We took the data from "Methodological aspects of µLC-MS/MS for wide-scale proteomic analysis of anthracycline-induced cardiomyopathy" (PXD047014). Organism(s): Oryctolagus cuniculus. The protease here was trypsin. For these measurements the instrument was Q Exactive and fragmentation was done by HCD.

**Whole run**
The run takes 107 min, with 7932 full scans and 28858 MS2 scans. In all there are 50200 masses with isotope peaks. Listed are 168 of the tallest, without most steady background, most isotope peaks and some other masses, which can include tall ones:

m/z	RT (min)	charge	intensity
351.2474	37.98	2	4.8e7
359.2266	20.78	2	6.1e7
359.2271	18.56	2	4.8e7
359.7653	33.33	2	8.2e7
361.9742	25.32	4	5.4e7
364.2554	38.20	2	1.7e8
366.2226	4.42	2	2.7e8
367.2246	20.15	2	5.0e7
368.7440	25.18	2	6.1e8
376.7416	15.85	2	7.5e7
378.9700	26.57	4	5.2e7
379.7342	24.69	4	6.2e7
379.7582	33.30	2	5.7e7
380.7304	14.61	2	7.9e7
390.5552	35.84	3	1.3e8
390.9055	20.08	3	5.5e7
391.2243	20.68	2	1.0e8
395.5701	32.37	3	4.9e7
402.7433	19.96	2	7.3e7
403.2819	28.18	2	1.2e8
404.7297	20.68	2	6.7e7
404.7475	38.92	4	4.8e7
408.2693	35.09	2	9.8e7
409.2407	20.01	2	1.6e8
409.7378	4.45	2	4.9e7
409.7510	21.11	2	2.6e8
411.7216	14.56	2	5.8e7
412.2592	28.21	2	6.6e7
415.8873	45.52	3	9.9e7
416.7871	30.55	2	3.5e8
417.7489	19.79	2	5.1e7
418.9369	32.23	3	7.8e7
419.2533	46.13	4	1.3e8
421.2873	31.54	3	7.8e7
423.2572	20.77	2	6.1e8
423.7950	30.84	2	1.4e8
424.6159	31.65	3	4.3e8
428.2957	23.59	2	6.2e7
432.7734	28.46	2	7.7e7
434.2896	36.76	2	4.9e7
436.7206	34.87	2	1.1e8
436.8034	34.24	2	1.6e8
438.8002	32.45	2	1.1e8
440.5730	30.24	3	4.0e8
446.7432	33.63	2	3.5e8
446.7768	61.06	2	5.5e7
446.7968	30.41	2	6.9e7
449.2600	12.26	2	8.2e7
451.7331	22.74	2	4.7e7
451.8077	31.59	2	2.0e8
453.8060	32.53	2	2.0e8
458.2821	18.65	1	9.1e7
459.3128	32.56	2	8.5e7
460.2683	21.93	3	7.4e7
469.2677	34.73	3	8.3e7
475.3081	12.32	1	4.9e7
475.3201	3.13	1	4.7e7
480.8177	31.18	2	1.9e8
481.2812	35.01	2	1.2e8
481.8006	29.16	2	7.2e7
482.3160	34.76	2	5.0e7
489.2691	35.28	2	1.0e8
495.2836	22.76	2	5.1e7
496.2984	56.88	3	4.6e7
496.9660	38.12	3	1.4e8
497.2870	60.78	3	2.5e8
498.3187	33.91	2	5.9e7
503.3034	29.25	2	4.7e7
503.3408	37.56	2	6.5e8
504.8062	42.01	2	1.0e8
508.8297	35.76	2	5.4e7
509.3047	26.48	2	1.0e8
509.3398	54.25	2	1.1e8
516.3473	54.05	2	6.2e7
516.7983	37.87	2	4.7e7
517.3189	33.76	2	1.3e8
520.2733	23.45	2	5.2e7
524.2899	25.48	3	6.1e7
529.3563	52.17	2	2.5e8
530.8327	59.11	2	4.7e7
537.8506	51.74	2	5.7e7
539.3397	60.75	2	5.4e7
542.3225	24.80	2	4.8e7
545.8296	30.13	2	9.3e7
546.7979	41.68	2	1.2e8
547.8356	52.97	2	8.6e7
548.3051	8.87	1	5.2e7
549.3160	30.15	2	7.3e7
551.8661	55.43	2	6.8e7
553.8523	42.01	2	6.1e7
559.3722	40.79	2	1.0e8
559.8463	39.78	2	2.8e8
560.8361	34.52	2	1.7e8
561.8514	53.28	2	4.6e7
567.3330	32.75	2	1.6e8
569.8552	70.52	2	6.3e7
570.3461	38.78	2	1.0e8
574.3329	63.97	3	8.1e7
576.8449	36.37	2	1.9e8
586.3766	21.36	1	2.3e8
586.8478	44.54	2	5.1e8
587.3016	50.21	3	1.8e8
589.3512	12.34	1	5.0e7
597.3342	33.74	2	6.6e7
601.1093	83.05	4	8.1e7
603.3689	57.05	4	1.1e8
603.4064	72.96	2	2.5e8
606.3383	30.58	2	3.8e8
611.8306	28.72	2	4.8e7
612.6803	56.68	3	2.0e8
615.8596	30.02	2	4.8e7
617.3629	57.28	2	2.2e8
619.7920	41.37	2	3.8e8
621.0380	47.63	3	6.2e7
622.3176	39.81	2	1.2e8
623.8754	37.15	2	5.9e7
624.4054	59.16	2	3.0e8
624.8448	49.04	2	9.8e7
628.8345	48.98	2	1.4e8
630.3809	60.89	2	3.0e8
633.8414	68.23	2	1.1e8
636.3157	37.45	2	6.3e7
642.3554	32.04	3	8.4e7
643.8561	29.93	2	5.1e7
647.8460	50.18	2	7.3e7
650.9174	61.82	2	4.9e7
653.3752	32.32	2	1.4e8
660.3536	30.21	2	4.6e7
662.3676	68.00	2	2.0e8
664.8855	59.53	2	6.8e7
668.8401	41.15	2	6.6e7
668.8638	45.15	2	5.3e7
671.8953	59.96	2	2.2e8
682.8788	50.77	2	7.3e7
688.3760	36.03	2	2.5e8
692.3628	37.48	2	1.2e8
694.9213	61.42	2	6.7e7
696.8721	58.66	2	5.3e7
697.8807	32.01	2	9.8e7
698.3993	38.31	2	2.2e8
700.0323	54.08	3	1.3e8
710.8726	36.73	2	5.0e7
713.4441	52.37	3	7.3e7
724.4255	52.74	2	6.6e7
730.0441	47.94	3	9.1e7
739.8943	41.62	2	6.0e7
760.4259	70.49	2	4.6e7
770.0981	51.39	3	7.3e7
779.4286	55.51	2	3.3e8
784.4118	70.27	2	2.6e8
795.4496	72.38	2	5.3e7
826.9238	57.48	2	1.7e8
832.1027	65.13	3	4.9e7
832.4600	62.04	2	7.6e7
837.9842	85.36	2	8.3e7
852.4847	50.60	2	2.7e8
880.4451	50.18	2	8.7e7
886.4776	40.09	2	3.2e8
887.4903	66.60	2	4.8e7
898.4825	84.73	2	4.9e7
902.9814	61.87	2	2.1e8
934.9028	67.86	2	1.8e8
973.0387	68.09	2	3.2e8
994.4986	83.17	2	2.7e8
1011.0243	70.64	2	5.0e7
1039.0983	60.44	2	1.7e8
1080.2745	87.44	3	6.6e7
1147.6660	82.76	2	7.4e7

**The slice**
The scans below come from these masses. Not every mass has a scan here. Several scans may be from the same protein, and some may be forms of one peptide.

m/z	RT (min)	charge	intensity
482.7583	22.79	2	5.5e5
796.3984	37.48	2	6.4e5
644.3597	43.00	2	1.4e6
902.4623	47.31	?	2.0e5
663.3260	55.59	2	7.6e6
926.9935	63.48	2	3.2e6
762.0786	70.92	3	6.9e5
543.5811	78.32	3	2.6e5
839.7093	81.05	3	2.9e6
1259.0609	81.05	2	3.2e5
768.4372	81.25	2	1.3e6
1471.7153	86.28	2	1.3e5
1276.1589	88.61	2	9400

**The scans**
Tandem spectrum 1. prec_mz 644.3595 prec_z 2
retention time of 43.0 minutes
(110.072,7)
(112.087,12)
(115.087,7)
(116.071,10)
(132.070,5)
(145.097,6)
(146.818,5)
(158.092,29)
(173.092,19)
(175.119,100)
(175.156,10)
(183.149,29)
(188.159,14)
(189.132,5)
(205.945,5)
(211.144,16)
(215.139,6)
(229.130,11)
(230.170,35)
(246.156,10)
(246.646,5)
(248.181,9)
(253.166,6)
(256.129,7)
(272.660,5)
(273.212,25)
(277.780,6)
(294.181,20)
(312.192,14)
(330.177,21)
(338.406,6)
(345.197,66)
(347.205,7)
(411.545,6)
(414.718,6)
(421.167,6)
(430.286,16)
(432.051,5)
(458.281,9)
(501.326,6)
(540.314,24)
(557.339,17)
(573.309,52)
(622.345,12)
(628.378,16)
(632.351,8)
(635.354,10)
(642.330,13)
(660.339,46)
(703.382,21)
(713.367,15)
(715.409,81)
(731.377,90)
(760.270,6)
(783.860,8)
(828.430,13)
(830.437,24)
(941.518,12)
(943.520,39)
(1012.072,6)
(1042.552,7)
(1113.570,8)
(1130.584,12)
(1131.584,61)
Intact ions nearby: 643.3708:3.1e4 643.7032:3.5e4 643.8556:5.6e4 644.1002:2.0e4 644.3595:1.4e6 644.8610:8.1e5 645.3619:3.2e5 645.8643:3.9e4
Best hit: [+229.1629]-DIDSAPITAR
Confidence: 99%
Runners-up: none
From: Pyruvate kinase PKM (PKM, P11974)
Peak assignments:
112.087	immonium R-NH3
145.097	internal TA-CO
158.092	y1-NH3
173.092	internal TA
175.119	y1
183.149	internal PI-CO
211.144	internal PI
215.139	internal IT
229.130	y2-NH3
230.170	cleaved tag
246.156	y2
256.129	internal SAP
294.181	internal PIT-H2O
312.192	internal PIT
330.177	y3-NH3
345.197	b1
347.205	y3
430.286	a2
458.281	b2
540.314	y5-NH3
557.339	y5
573.309	b3
628.378	y6
635.354	p-H2O++
642.330	b4-H2O
660.339	b4
703.382	a5
713.367	b5-H2O
715.409	y7
731.377	b5
828.430	b6
830.437	y8
941.518	b7
943.520	y9
1042.552	b8

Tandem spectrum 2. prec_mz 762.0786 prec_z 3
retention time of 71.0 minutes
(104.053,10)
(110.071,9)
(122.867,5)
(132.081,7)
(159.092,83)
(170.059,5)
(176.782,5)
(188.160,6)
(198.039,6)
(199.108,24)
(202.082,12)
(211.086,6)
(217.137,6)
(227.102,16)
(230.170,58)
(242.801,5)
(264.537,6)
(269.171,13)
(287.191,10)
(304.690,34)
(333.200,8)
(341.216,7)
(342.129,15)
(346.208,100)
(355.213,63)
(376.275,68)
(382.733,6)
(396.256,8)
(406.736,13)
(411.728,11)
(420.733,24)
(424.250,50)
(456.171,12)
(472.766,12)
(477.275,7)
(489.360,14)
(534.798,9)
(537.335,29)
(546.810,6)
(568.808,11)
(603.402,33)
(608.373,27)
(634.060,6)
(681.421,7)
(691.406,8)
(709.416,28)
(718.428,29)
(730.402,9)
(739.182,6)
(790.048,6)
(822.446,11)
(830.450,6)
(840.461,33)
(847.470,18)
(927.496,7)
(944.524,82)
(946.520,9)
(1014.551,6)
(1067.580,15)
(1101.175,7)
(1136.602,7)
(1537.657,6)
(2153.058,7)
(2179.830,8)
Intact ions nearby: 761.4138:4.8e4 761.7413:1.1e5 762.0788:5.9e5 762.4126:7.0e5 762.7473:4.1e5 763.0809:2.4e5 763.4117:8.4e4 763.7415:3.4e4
Best hit: [+229.1629]-GHLATMLNSWPEDNIK[+229.1629]
Confidence: 99%
Runners-up: none
From: Malic enzyme (ME3, G1T2F0)
Peak assignments:
104.053	immonium M
110.071	immonium H
159.092	immonium W
199.108	internal PE-CO
202.082	internal NS
227.102	internal PE
230.170	cleaved tag
269.171	b3++
287.191	b1
304.690	b4++
342.129	internal PED
346.208	b5-H2O++
355.213	b5++
376.275	y1
396.256	a2
411.728	b6-H2O++
420.733	b6++
424.250	b2
456.171	internal PEDN
472.766	y6++
477.275	b7++
489.360	y2
537.335	b3
568.808	b9-H2O++
603.402	y3
608.373	b4
681.421	a5
691.406	b5-H2O
709.416	b5
718.428	y4
822.446	b6-H2O
830.450	y5-NH3
840.461	b6
847.470	y5
927.496	y6-NH3
944.524	y6
1067.580	b8
1136.602	b9-H2O

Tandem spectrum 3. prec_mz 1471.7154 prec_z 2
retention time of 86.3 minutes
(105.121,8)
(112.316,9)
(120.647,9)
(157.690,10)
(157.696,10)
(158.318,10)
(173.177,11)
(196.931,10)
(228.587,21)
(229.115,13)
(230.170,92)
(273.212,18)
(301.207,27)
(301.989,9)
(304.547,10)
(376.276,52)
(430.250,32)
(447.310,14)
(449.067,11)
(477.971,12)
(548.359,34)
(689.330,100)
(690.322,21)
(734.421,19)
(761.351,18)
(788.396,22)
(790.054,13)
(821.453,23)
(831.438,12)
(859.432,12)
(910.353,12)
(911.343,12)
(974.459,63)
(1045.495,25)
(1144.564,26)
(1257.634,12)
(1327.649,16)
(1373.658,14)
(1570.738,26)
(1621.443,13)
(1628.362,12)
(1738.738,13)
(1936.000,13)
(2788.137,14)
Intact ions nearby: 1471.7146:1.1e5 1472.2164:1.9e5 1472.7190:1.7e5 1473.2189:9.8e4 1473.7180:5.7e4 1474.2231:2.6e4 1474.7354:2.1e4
Best hit: [+229.1629]-AEGSDVAN[+0.9840]AVLDGADC[+45.9877]IMLSGETAK[+229.1629]
Confidence: 99%
Runners-up: none
From: Pyruvate kinase PKM (PKM, P11974)
Peak assignments:
230.170	cleaved tag
273.212	a1
301.207	b1
376.276	y1
430.250	b2
447.310	y2
548.359	y3
689.330	b5
734.421	y5
788.396	b6
821.453	y6
831.438	a7
859.432	b7
974.459	b8
1045.495	b9
1144.564	b10
1327.649	y10
1570.738	y13

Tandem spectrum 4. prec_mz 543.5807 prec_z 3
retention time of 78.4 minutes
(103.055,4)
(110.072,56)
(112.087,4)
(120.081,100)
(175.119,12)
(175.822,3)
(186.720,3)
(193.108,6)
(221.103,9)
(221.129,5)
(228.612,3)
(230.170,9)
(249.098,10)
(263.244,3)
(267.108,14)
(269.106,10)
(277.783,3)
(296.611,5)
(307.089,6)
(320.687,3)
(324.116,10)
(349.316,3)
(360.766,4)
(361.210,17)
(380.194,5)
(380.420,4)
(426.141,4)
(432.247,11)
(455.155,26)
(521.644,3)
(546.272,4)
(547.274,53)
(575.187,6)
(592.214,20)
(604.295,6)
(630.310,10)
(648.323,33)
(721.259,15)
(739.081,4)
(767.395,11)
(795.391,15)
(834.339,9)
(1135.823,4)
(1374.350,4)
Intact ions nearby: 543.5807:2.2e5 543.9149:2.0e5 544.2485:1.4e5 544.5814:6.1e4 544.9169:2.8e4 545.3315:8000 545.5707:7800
Best hit: [+229.1629]-MADTFLEHMC[+45.9877]R
Confidence: 99%
Runners-up: none
From: Pyruvate kinase PKM (PKM, P11974)
Peak assignments:
110.072	immonium H
112.087	immonium R-NH3
120.081	immonium F
175.119	y1
230.170	cleaved tag
249.098	internal EH-H2O
267.108	internal EH
269.106	internal HM
296.611	y4++
307.089	y2-NH3
324.116	y2
361.210	b1
380.194	internal LEH
432.247	b2
455.155	y3
547.274	b3
575.187	y4-NH3
592.214	y4
630.310	b4-H2O
648.323	b4
721.259	y5
767.395	a5
795.391	b5
834.339	y6

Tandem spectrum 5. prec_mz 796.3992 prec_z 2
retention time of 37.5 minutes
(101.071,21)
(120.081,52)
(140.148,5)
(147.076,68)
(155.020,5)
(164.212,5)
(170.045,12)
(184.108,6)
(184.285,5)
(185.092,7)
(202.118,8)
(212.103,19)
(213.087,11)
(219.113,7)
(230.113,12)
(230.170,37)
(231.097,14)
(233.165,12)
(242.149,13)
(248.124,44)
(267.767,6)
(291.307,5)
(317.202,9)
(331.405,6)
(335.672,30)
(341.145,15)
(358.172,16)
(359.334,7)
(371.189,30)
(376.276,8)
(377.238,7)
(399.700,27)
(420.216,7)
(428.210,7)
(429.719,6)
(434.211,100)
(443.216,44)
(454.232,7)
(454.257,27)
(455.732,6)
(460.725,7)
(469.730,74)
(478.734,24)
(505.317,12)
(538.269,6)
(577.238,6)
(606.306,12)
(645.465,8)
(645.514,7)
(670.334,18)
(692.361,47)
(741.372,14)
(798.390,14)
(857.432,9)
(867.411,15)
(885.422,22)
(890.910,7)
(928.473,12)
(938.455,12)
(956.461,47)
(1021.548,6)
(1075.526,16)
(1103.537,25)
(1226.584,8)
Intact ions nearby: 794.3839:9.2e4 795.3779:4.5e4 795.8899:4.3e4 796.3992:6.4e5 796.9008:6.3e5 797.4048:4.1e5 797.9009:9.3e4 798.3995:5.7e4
Best hit: [+229.1629]-SHSEAGSAFIQTQ
Confidence: 99%
Runners-up: none
From: Pyruvate kinase PKM (PKM, P11974)
Peak assignments:
101.071	immonium Q
120.081	immonium F
147.076	y1
219.113	internal AF
230.113	y2-H2O
230.170	cleaved tag
231.097	y2-NH3
242.149	internal IQ
248.124	y2
317.202	b1
358.172	y3-H2O
399.700	b6++
434.211	b7-H2O++
443.216	b7++
454.257	b2
469.730	b8-H2O++
478.734	b8++
670.334	b4
741.372	b5
798.390	b6
857.432	a7
867.411	b7-H2O
885.422	b7
938.455	b8-H2O
956.461	b8
1103.537	b9

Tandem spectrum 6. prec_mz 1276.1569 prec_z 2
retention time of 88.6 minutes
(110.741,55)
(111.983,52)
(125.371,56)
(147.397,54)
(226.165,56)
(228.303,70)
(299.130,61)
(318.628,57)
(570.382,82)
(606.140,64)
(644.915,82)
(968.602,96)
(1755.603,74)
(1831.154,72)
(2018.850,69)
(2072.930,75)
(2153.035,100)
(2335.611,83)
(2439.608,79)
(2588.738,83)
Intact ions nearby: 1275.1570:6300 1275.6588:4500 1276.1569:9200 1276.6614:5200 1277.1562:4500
Best hit: unassigned

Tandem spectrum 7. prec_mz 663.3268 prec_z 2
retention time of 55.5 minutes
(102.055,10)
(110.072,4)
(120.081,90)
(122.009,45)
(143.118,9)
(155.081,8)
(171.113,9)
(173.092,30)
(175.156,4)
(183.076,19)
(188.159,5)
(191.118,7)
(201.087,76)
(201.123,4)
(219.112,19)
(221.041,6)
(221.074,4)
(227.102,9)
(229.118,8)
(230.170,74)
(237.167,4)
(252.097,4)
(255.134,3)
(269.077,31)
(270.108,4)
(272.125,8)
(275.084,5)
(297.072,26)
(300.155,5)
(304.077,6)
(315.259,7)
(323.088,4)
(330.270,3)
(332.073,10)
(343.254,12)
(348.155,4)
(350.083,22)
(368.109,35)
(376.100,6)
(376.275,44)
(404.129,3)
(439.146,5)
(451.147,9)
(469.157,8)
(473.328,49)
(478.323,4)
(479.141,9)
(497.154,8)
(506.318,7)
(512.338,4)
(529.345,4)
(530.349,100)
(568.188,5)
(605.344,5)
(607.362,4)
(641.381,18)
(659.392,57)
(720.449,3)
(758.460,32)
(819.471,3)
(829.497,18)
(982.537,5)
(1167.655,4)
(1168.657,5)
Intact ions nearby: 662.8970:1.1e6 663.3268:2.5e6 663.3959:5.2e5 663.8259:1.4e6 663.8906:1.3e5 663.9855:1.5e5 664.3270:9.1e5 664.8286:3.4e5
Best hit: EAC[+45.9877]FAVEGPK[+229.1629]
Confidence: 99%
Runners-up: none
From: Albumin (ALB, P49065)
Peak assignments:
102.055	a1
120.081	immonium F
143.118	internal AV-CO
155.081	internal GP
171.113	internal AV
173.092	a2
183.076	b2-H2O
191.118	internal FA-CO
201.087	b2
201.123	internal VE-CO
219.112	internal FA
221.041	internal AC[+45.9877]
229.118	internal VE
230.170	cleaved tag
269.077	internal C[+45.9877]F-CO
297.072	internal C[+45.9877]F
300.155	internal AVE
332.073	b3-H2O
350.083	b3
368.109	internal AC[+45.9877]F
376.275	y1
439.146	internal AC[+45.9877]FA
469.157	a4
473.328	y2
479.141	b4-H2O
497.154	b4
512.338	y3-H2O
530.349	y3
568.188	b5
641.381	y4-H2O
659.392	y4
758.460	y5
829.497	y6

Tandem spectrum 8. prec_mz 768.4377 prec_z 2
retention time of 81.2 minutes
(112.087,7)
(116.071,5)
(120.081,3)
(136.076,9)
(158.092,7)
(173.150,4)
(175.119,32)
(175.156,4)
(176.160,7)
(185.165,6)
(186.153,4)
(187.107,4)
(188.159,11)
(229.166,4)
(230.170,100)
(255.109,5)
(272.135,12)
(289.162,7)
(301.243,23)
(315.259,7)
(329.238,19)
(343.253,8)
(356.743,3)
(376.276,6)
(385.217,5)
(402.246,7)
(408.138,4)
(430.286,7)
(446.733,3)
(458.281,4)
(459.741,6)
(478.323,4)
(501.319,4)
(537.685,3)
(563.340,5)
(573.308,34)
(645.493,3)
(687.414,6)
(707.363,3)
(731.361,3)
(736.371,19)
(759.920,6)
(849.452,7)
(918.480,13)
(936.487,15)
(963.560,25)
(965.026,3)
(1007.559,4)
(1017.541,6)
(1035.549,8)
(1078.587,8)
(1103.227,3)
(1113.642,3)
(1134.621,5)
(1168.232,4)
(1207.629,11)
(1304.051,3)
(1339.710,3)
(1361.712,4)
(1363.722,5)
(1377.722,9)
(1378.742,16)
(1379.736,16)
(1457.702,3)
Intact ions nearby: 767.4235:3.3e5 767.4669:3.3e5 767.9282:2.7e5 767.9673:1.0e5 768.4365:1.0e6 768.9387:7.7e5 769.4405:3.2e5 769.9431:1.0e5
Best hit: [+229.1629]-VEDYLSVVLNR
Confidence: 99%
Runners-up: none
From: Albumin (ALB, P49065)
Peak assignments:
112.087	immonium R-NH3
136.076	immonium Y
158.092	y1-NH3
175.119	y1
187.107	internal SV
230.170	cleaved tag
272.135	y2-NH3
289.162	y2
301.243	a1
329.238	b1
385.217	y3-NH3
402.246	y3
408.138	internal EDY
430.286	a2
458.281	b2
573.308	b3
687.414	y6
736.371	b4
759.920	p-NH3++
849.452	b5
918.480	b6-H2O
936.487	b6
963.560	y8
1007.559	a7
1017.541	b7-H2O
1035.549	b7
1078.587	y9
1134.621	b8
1207.629	y10

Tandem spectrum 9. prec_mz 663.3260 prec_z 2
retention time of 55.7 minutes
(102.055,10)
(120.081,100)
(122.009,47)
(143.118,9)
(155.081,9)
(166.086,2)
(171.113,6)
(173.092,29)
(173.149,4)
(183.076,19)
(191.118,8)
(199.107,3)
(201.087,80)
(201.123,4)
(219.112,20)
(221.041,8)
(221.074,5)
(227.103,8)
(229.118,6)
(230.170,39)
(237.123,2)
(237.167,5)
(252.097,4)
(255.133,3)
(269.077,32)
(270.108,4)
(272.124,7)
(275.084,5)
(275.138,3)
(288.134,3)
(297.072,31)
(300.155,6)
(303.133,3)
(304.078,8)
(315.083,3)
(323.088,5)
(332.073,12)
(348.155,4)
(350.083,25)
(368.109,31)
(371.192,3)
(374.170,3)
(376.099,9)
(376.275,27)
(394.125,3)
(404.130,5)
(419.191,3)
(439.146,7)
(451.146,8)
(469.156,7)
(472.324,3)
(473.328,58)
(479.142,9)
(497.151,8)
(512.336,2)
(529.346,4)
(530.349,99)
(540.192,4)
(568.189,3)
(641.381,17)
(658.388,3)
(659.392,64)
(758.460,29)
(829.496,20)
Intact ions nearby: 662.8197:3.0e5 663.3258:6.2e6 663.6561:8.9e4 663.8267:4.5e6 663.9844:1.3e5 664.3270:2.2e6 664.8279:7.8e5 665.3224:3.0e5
Same precursor as scan 7 and at about the same time. The peaks in common include scan 7's b4, b5, y1, y2, y3, y4, y5 and y6.
Best hit: EAC[+45.9877]FAVEGPK[+229.1629]
Confidence: 99%
Runners-up: none
From: Albumin (ALB, P49065)
Peak assignments:
102.055	a1
120.081	immonium F
143.118	internal AV-CO
155.081	internal GP
171.113	internal AV
173.092	a2
183.076	b2-H2O
191.118	internal FA-CO
201.087	b2
201.123	internal VE-CO
219.112	internal FA
221.041	internal AC[+45.9877]
229.118	internal VE
230.170	cleaved tag
269.077	internal C[+45.9877]F-CO
297.072	internal C[+45.9877]F
300.155	internal AVE
332.073	b3-H2O
350.083	b3
368.109	internal AC[+45.9877]F
376.275	y1
439.146	internal AC[+45.9877]FA
469.156	a4
473.328	y2
479.142	b4-H2O
497.151	b4
512.336	y3-H2O
530.349	y3
540.192	a5
568.189	b5
641.381	y4-H2O
659.392	y4
758.460	y5
829.496	y6

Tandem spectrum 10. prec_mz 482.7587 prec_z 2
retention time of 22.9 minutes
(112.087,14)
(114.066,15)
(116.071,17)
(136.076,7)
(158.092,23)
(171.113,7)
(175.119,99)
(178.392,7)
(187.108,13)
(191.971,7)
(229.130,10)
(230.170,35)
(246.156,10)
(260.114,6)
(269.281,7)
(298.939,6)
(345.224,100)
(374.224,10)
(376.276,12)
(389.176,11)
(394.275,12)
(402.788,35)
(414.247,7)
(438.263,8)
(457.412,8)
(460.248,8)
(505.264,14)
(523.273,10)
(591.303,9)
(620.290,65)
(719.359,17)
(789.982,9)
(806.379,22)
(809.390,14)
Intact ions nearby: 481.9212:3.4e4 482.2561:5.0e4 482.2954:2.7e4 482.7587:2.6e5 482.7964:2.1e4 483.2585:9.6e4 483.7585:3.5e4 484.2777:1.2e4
Best hit: [+229.1629]-SGMN[+0.9840]VAR
Confidence: 99%
Runners-up: none
From: Pyruvate kinase PKM (PKM, P11974)
Peak assignments:
112.087	immonium R-NH3
158.092	y1-NH3
171.113	internal VA
175.119	y1
229.130	y2-NH3
230.170	cleaved tag
246.156	y2
345.224	y3
374.224	b2
460.248	y4
505.264	b3
620.290	b4
719.359	b5

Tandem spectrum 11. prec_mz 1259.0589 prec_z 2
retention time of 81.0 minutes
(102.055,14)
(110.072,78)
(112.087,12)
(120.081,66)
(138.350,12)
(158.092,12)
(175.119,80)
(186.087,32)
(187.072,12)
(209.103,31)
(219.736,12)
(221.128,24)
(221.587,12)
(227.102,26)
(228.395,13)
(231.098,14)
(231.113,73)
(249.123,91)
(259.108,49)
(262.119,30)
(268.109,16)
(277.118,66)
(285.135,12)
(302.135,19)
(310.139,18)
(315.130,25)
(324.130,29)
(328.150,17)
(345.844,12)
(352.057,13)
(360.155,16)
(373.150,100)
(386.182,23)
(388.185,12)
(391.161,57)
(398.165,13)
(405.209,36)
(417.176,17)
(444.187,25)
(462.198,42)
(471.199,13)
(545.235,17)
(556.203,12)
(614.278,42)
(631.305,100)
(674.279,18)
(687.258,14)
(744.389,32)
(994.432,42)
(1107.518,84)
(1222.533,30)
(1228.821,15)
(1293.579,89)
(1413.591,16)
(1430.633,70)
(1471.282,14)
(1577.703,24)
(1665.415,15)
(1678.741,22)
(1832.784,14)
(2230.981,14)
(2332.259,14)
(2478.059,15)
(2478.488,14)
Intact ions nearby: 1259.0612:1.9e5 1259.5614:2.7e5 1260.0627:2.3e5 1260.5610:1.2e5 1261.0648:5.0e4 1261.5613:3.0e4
Best hit: EFNAETFTFHADIC[+45.9877]TLPETER
Confidence: 99%
Runners-up: none
From: Albumin (ALB, P49065)
Peak assignments:
102.055	a1
110.072	immonium H
112.087	immonium R-NH3
120.081	immonium F
158.092	y1-NH3
175.119	y1
186.087	internal NA
187.072	internal AD
209.103	internal HA
227.102	internal PE
231.098	internal ET
249.123	a2
259.108	b2-H2O
262.119	internal FN
277.118	b2
285.135	internal FH
302.135	internal AET
310.139	internal PET-H2O
315.130	internal NAE
324.130	internal HAD
328.150	internal PET
373.150	b3-H2O
386.182	internal TFH
388.185	y3-NH3
391.161	b3
405.209	y3
444.187	b4-H2O
462.198	b4
471.199	internal FHAD
614.278	y5-NH3
631.305	y5
674.279	b6-H2O
744.389	y6
994.432	y8
1107.518	y9
1222.533	y10
1293.579	y11
1430.633	y12
1577.703	y13
1678.741	y14

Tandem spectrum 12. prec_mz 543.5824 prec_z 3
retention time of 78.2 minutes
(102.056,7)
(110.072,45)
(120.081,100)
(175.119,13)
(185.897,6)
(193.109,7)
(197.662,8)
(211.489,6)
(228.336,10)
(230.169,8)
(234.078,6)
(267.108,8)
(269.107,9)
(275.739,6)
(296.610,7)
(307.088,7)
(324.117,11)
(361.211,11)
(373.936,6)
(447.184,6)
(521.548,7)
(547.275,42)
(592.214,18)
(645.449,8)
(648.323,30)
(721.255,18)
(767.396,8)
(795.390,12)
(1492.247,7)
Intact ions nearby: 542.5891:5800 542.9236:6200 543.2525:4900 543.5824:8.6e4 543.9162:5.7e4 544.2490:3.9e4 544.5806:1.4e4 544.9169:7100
The same precursor as scan 4 and at about the same time. Recurring here: that scan's b3, b4, b5, y1, y2, y4, y4++ and y5.
Best hit: [+229.1629]-MADTFLEHMC[+45.9877]R
Confidence: 99%
Runners-up: none
From: Pyruvate kinase PKM (PKM, P11974)
Peak assignments:
102.056	immonium E
110.072	immonium H
120.081	immonium F
175.119	y1
230.169	cleaved tag
267.108	internal EH
269.107	internal HM
296.610	y4++
307.088	y2-NH3
324.117	y2
361.211	b1
547.275	b3
592.214	y4
648.323	b4
721.255	y5
767.396	a5
795.390	b5

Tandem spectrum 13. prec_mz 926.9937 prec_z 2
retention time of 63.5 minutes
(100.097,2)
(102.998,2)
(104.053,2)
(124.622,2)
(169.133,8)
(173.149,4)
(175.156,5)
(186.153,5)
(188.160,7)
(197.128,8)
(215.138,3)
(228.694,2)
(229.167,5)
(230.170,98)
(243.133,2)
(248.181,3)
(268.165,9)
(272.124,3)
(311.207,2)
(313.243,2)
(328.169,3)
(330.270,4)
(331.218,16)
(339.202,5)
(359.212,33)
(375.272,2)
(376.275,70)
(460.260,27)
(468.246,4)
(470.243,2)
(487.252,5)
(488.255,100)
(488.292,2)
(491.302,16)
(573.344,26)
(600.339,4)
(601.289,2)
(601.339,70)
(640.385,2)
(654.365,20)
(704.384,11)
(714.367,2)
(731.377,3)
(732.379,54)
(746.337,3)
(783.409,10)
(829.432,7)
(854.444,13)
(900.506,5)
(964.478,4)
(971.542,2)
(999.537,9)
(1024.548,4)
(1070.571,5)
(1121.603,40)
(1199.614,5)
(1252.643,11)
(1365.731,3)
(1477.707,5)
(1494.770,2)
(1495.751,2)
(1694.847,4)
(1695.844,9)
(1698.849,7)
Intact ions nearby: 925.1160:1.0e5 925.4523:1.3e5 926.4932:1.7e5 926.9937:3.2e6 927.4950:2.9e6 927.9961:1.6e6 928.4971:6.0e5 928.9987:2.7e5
Best hit: [+229.1629]-EEIMPVAAEYDK[+229.1629]
Confidence: 99%
Runners-up: none
From: Medium-chain specific acyl-CoA dehydrogenase, mitochondrial (ACADM, A0A5F9DNQ0)
Peak assignments:
104.053	immonium M
169.133	internal PV-CO
197.128	internal PV
215.138	internal EI-CO
230.170	cleaved tag
243.133	internal EI
268.165	internal PVA
272.124	internal AAE
328.169	internal MPV
331.218	a1
339.202	internal PVAA
359.212	b1
376.275	y1
460.260	a2
468.246	internal PVAAE
470.243	b2-H2O
488.255	b2
491.302	y2
573.344	a3
601.339	b3
654.365	y3
704.384	a4
714.367	b4-H2O
732.379	b4
783.409	y4
829.432	b5
854.444	y5
971.542	a7
999.537	b7
1024.548	y7
1070.571	b8
1121.603	y8
1199.614	b9
1252.643	y9
1365.731	y10
1477.707	b11
1494.770	y11

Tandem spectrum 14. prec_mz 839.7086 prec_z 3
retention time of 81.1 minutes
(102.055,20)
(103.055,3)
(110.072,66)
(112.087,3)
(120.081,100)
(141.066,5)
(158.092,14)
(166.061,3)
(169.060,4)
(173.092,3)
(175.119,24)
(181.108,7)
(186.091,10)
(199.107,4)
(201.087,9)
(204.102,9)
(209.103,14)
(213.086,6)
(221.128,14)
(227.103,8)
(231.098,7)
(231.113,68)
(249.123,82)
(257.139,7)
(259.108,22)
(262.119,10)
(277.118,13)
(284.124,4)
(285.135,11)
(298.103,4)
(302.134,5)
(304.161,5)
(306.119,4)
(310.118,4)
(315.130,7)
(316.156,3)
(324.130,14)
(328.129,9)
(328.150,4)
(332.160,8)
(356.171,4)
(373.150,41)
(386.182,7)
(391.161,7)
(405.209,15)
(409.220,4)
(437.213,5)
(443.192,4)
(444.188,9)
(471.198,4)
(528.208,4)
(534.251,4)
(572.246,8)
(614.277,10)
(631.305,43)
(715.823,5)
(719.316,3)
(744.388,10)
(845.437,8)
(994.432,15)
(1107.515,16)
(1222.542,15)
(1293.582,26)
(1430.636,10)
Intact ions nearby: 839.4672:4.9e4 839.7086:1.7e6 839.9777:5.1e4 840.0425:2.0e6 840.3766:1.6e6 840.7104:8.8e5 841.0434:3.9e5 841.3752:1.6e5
The same neutral mass as scan 11, in a different charge state and at about the same time. Recurring here: that scan's y3, y5, y6, y8, y9, y10, y11 and y12.
Best hit: EFNAETFTFHADIC[+45.9877]TLPETER
Confidence: 99%
Runners-up: none
From: Albumin (ALB, P49065)
Peak assignments:
102.055	a1
110.072	immonium H
112.087	immonium R-NH3
120.081	immonium F
158.092	y1-NH3
173.092	internal AE-CO
175.119	y1
181.108	internal HA-CO
199.107	internal PE-CO
201.087	internal AE
209.103	internal HA
213.086	internal ET-H2O
227.103	internal PE
231.098	internal ET
249.123	a2
257.139	internal FH-CO
259.108	b2-H2O
262.119	internal FN
277.118	b2
284.124	internal AET-H2O
285.135	internal FH
302.134	internal AET
304.161	y2
315.130	internal NAE
316.156	y5++
324.130	internal HAD
328.150	internal PET
356.171	internal FHA
373.150	b3-H2O
386.182	internal TFH
391.161	b3
405.209	y3
437.213	internal HADI
444.188	b4-H2O
471.198	internal FHAD
534.251	y4
614.277	y5-NH3
631.305	y5
715.823	y12++
744.388	y6
845.437	y7
994.432	y8
1107.515	y9
1222.542	y10
1293.582	y11
1430.636	y12

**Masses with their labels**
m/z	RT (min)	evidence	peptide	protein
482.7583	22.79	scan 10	[+229.1629]-SGMN[+0.9840]VAR	PKM
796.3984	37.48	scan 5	[+229.1629]-SHSEAGSAFIQTQ	PKM
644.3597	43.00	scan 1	[+229.1629]-DIDSAPITAR	PKM
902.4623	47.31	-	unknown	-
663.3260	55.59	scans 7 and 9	EAC[+45.9877]FAVEGPK[+229.1629]	ALB
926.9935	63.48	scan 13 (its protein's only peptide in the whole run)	[+229.1629]-EEIMPVAAEYDK[+229.1629]	ACADM (rests on one peptide)
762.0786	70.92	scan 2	[+229.1629]-GHLATMLNSWPEDNIK[+229.1629]	ME3
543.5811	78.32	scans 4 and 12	[+229.1629]-MADTFLEHMC[+45.9877]R	PKM
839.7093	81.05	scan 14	EFNAETFTFHADIC[+45.9877]TLPETER	ALB
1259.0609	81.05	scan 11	EFNAETFTFHADIC[+45.9877]TLPETER	ALB
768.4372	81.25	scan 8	[+229.1629]-VEDYLSVVLNR	ALB
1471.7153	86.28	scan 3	[+229.1629]-AEGSDVAN[+0.9840]AVLDGADC[+45.9877]IMLSGETAK[+229.1629]	PKM
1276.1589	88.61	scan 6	unknown	-

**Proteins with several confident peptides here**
- Scans 1, 3, 4, 5, 10 and 12: 5 peptides of Pyruvate kinase PKM (PKM, P11974). These scans cover residues 4-16, 22-32, 34-43, 67-73 and 343-367 of its 531 residues.
- Scans 7, 8, 9, 11 and 14: 3 peptides of Albumin (ALB, P49065). These scans cover residues 473-483, 525-545 and 589-598 of its 608 residues.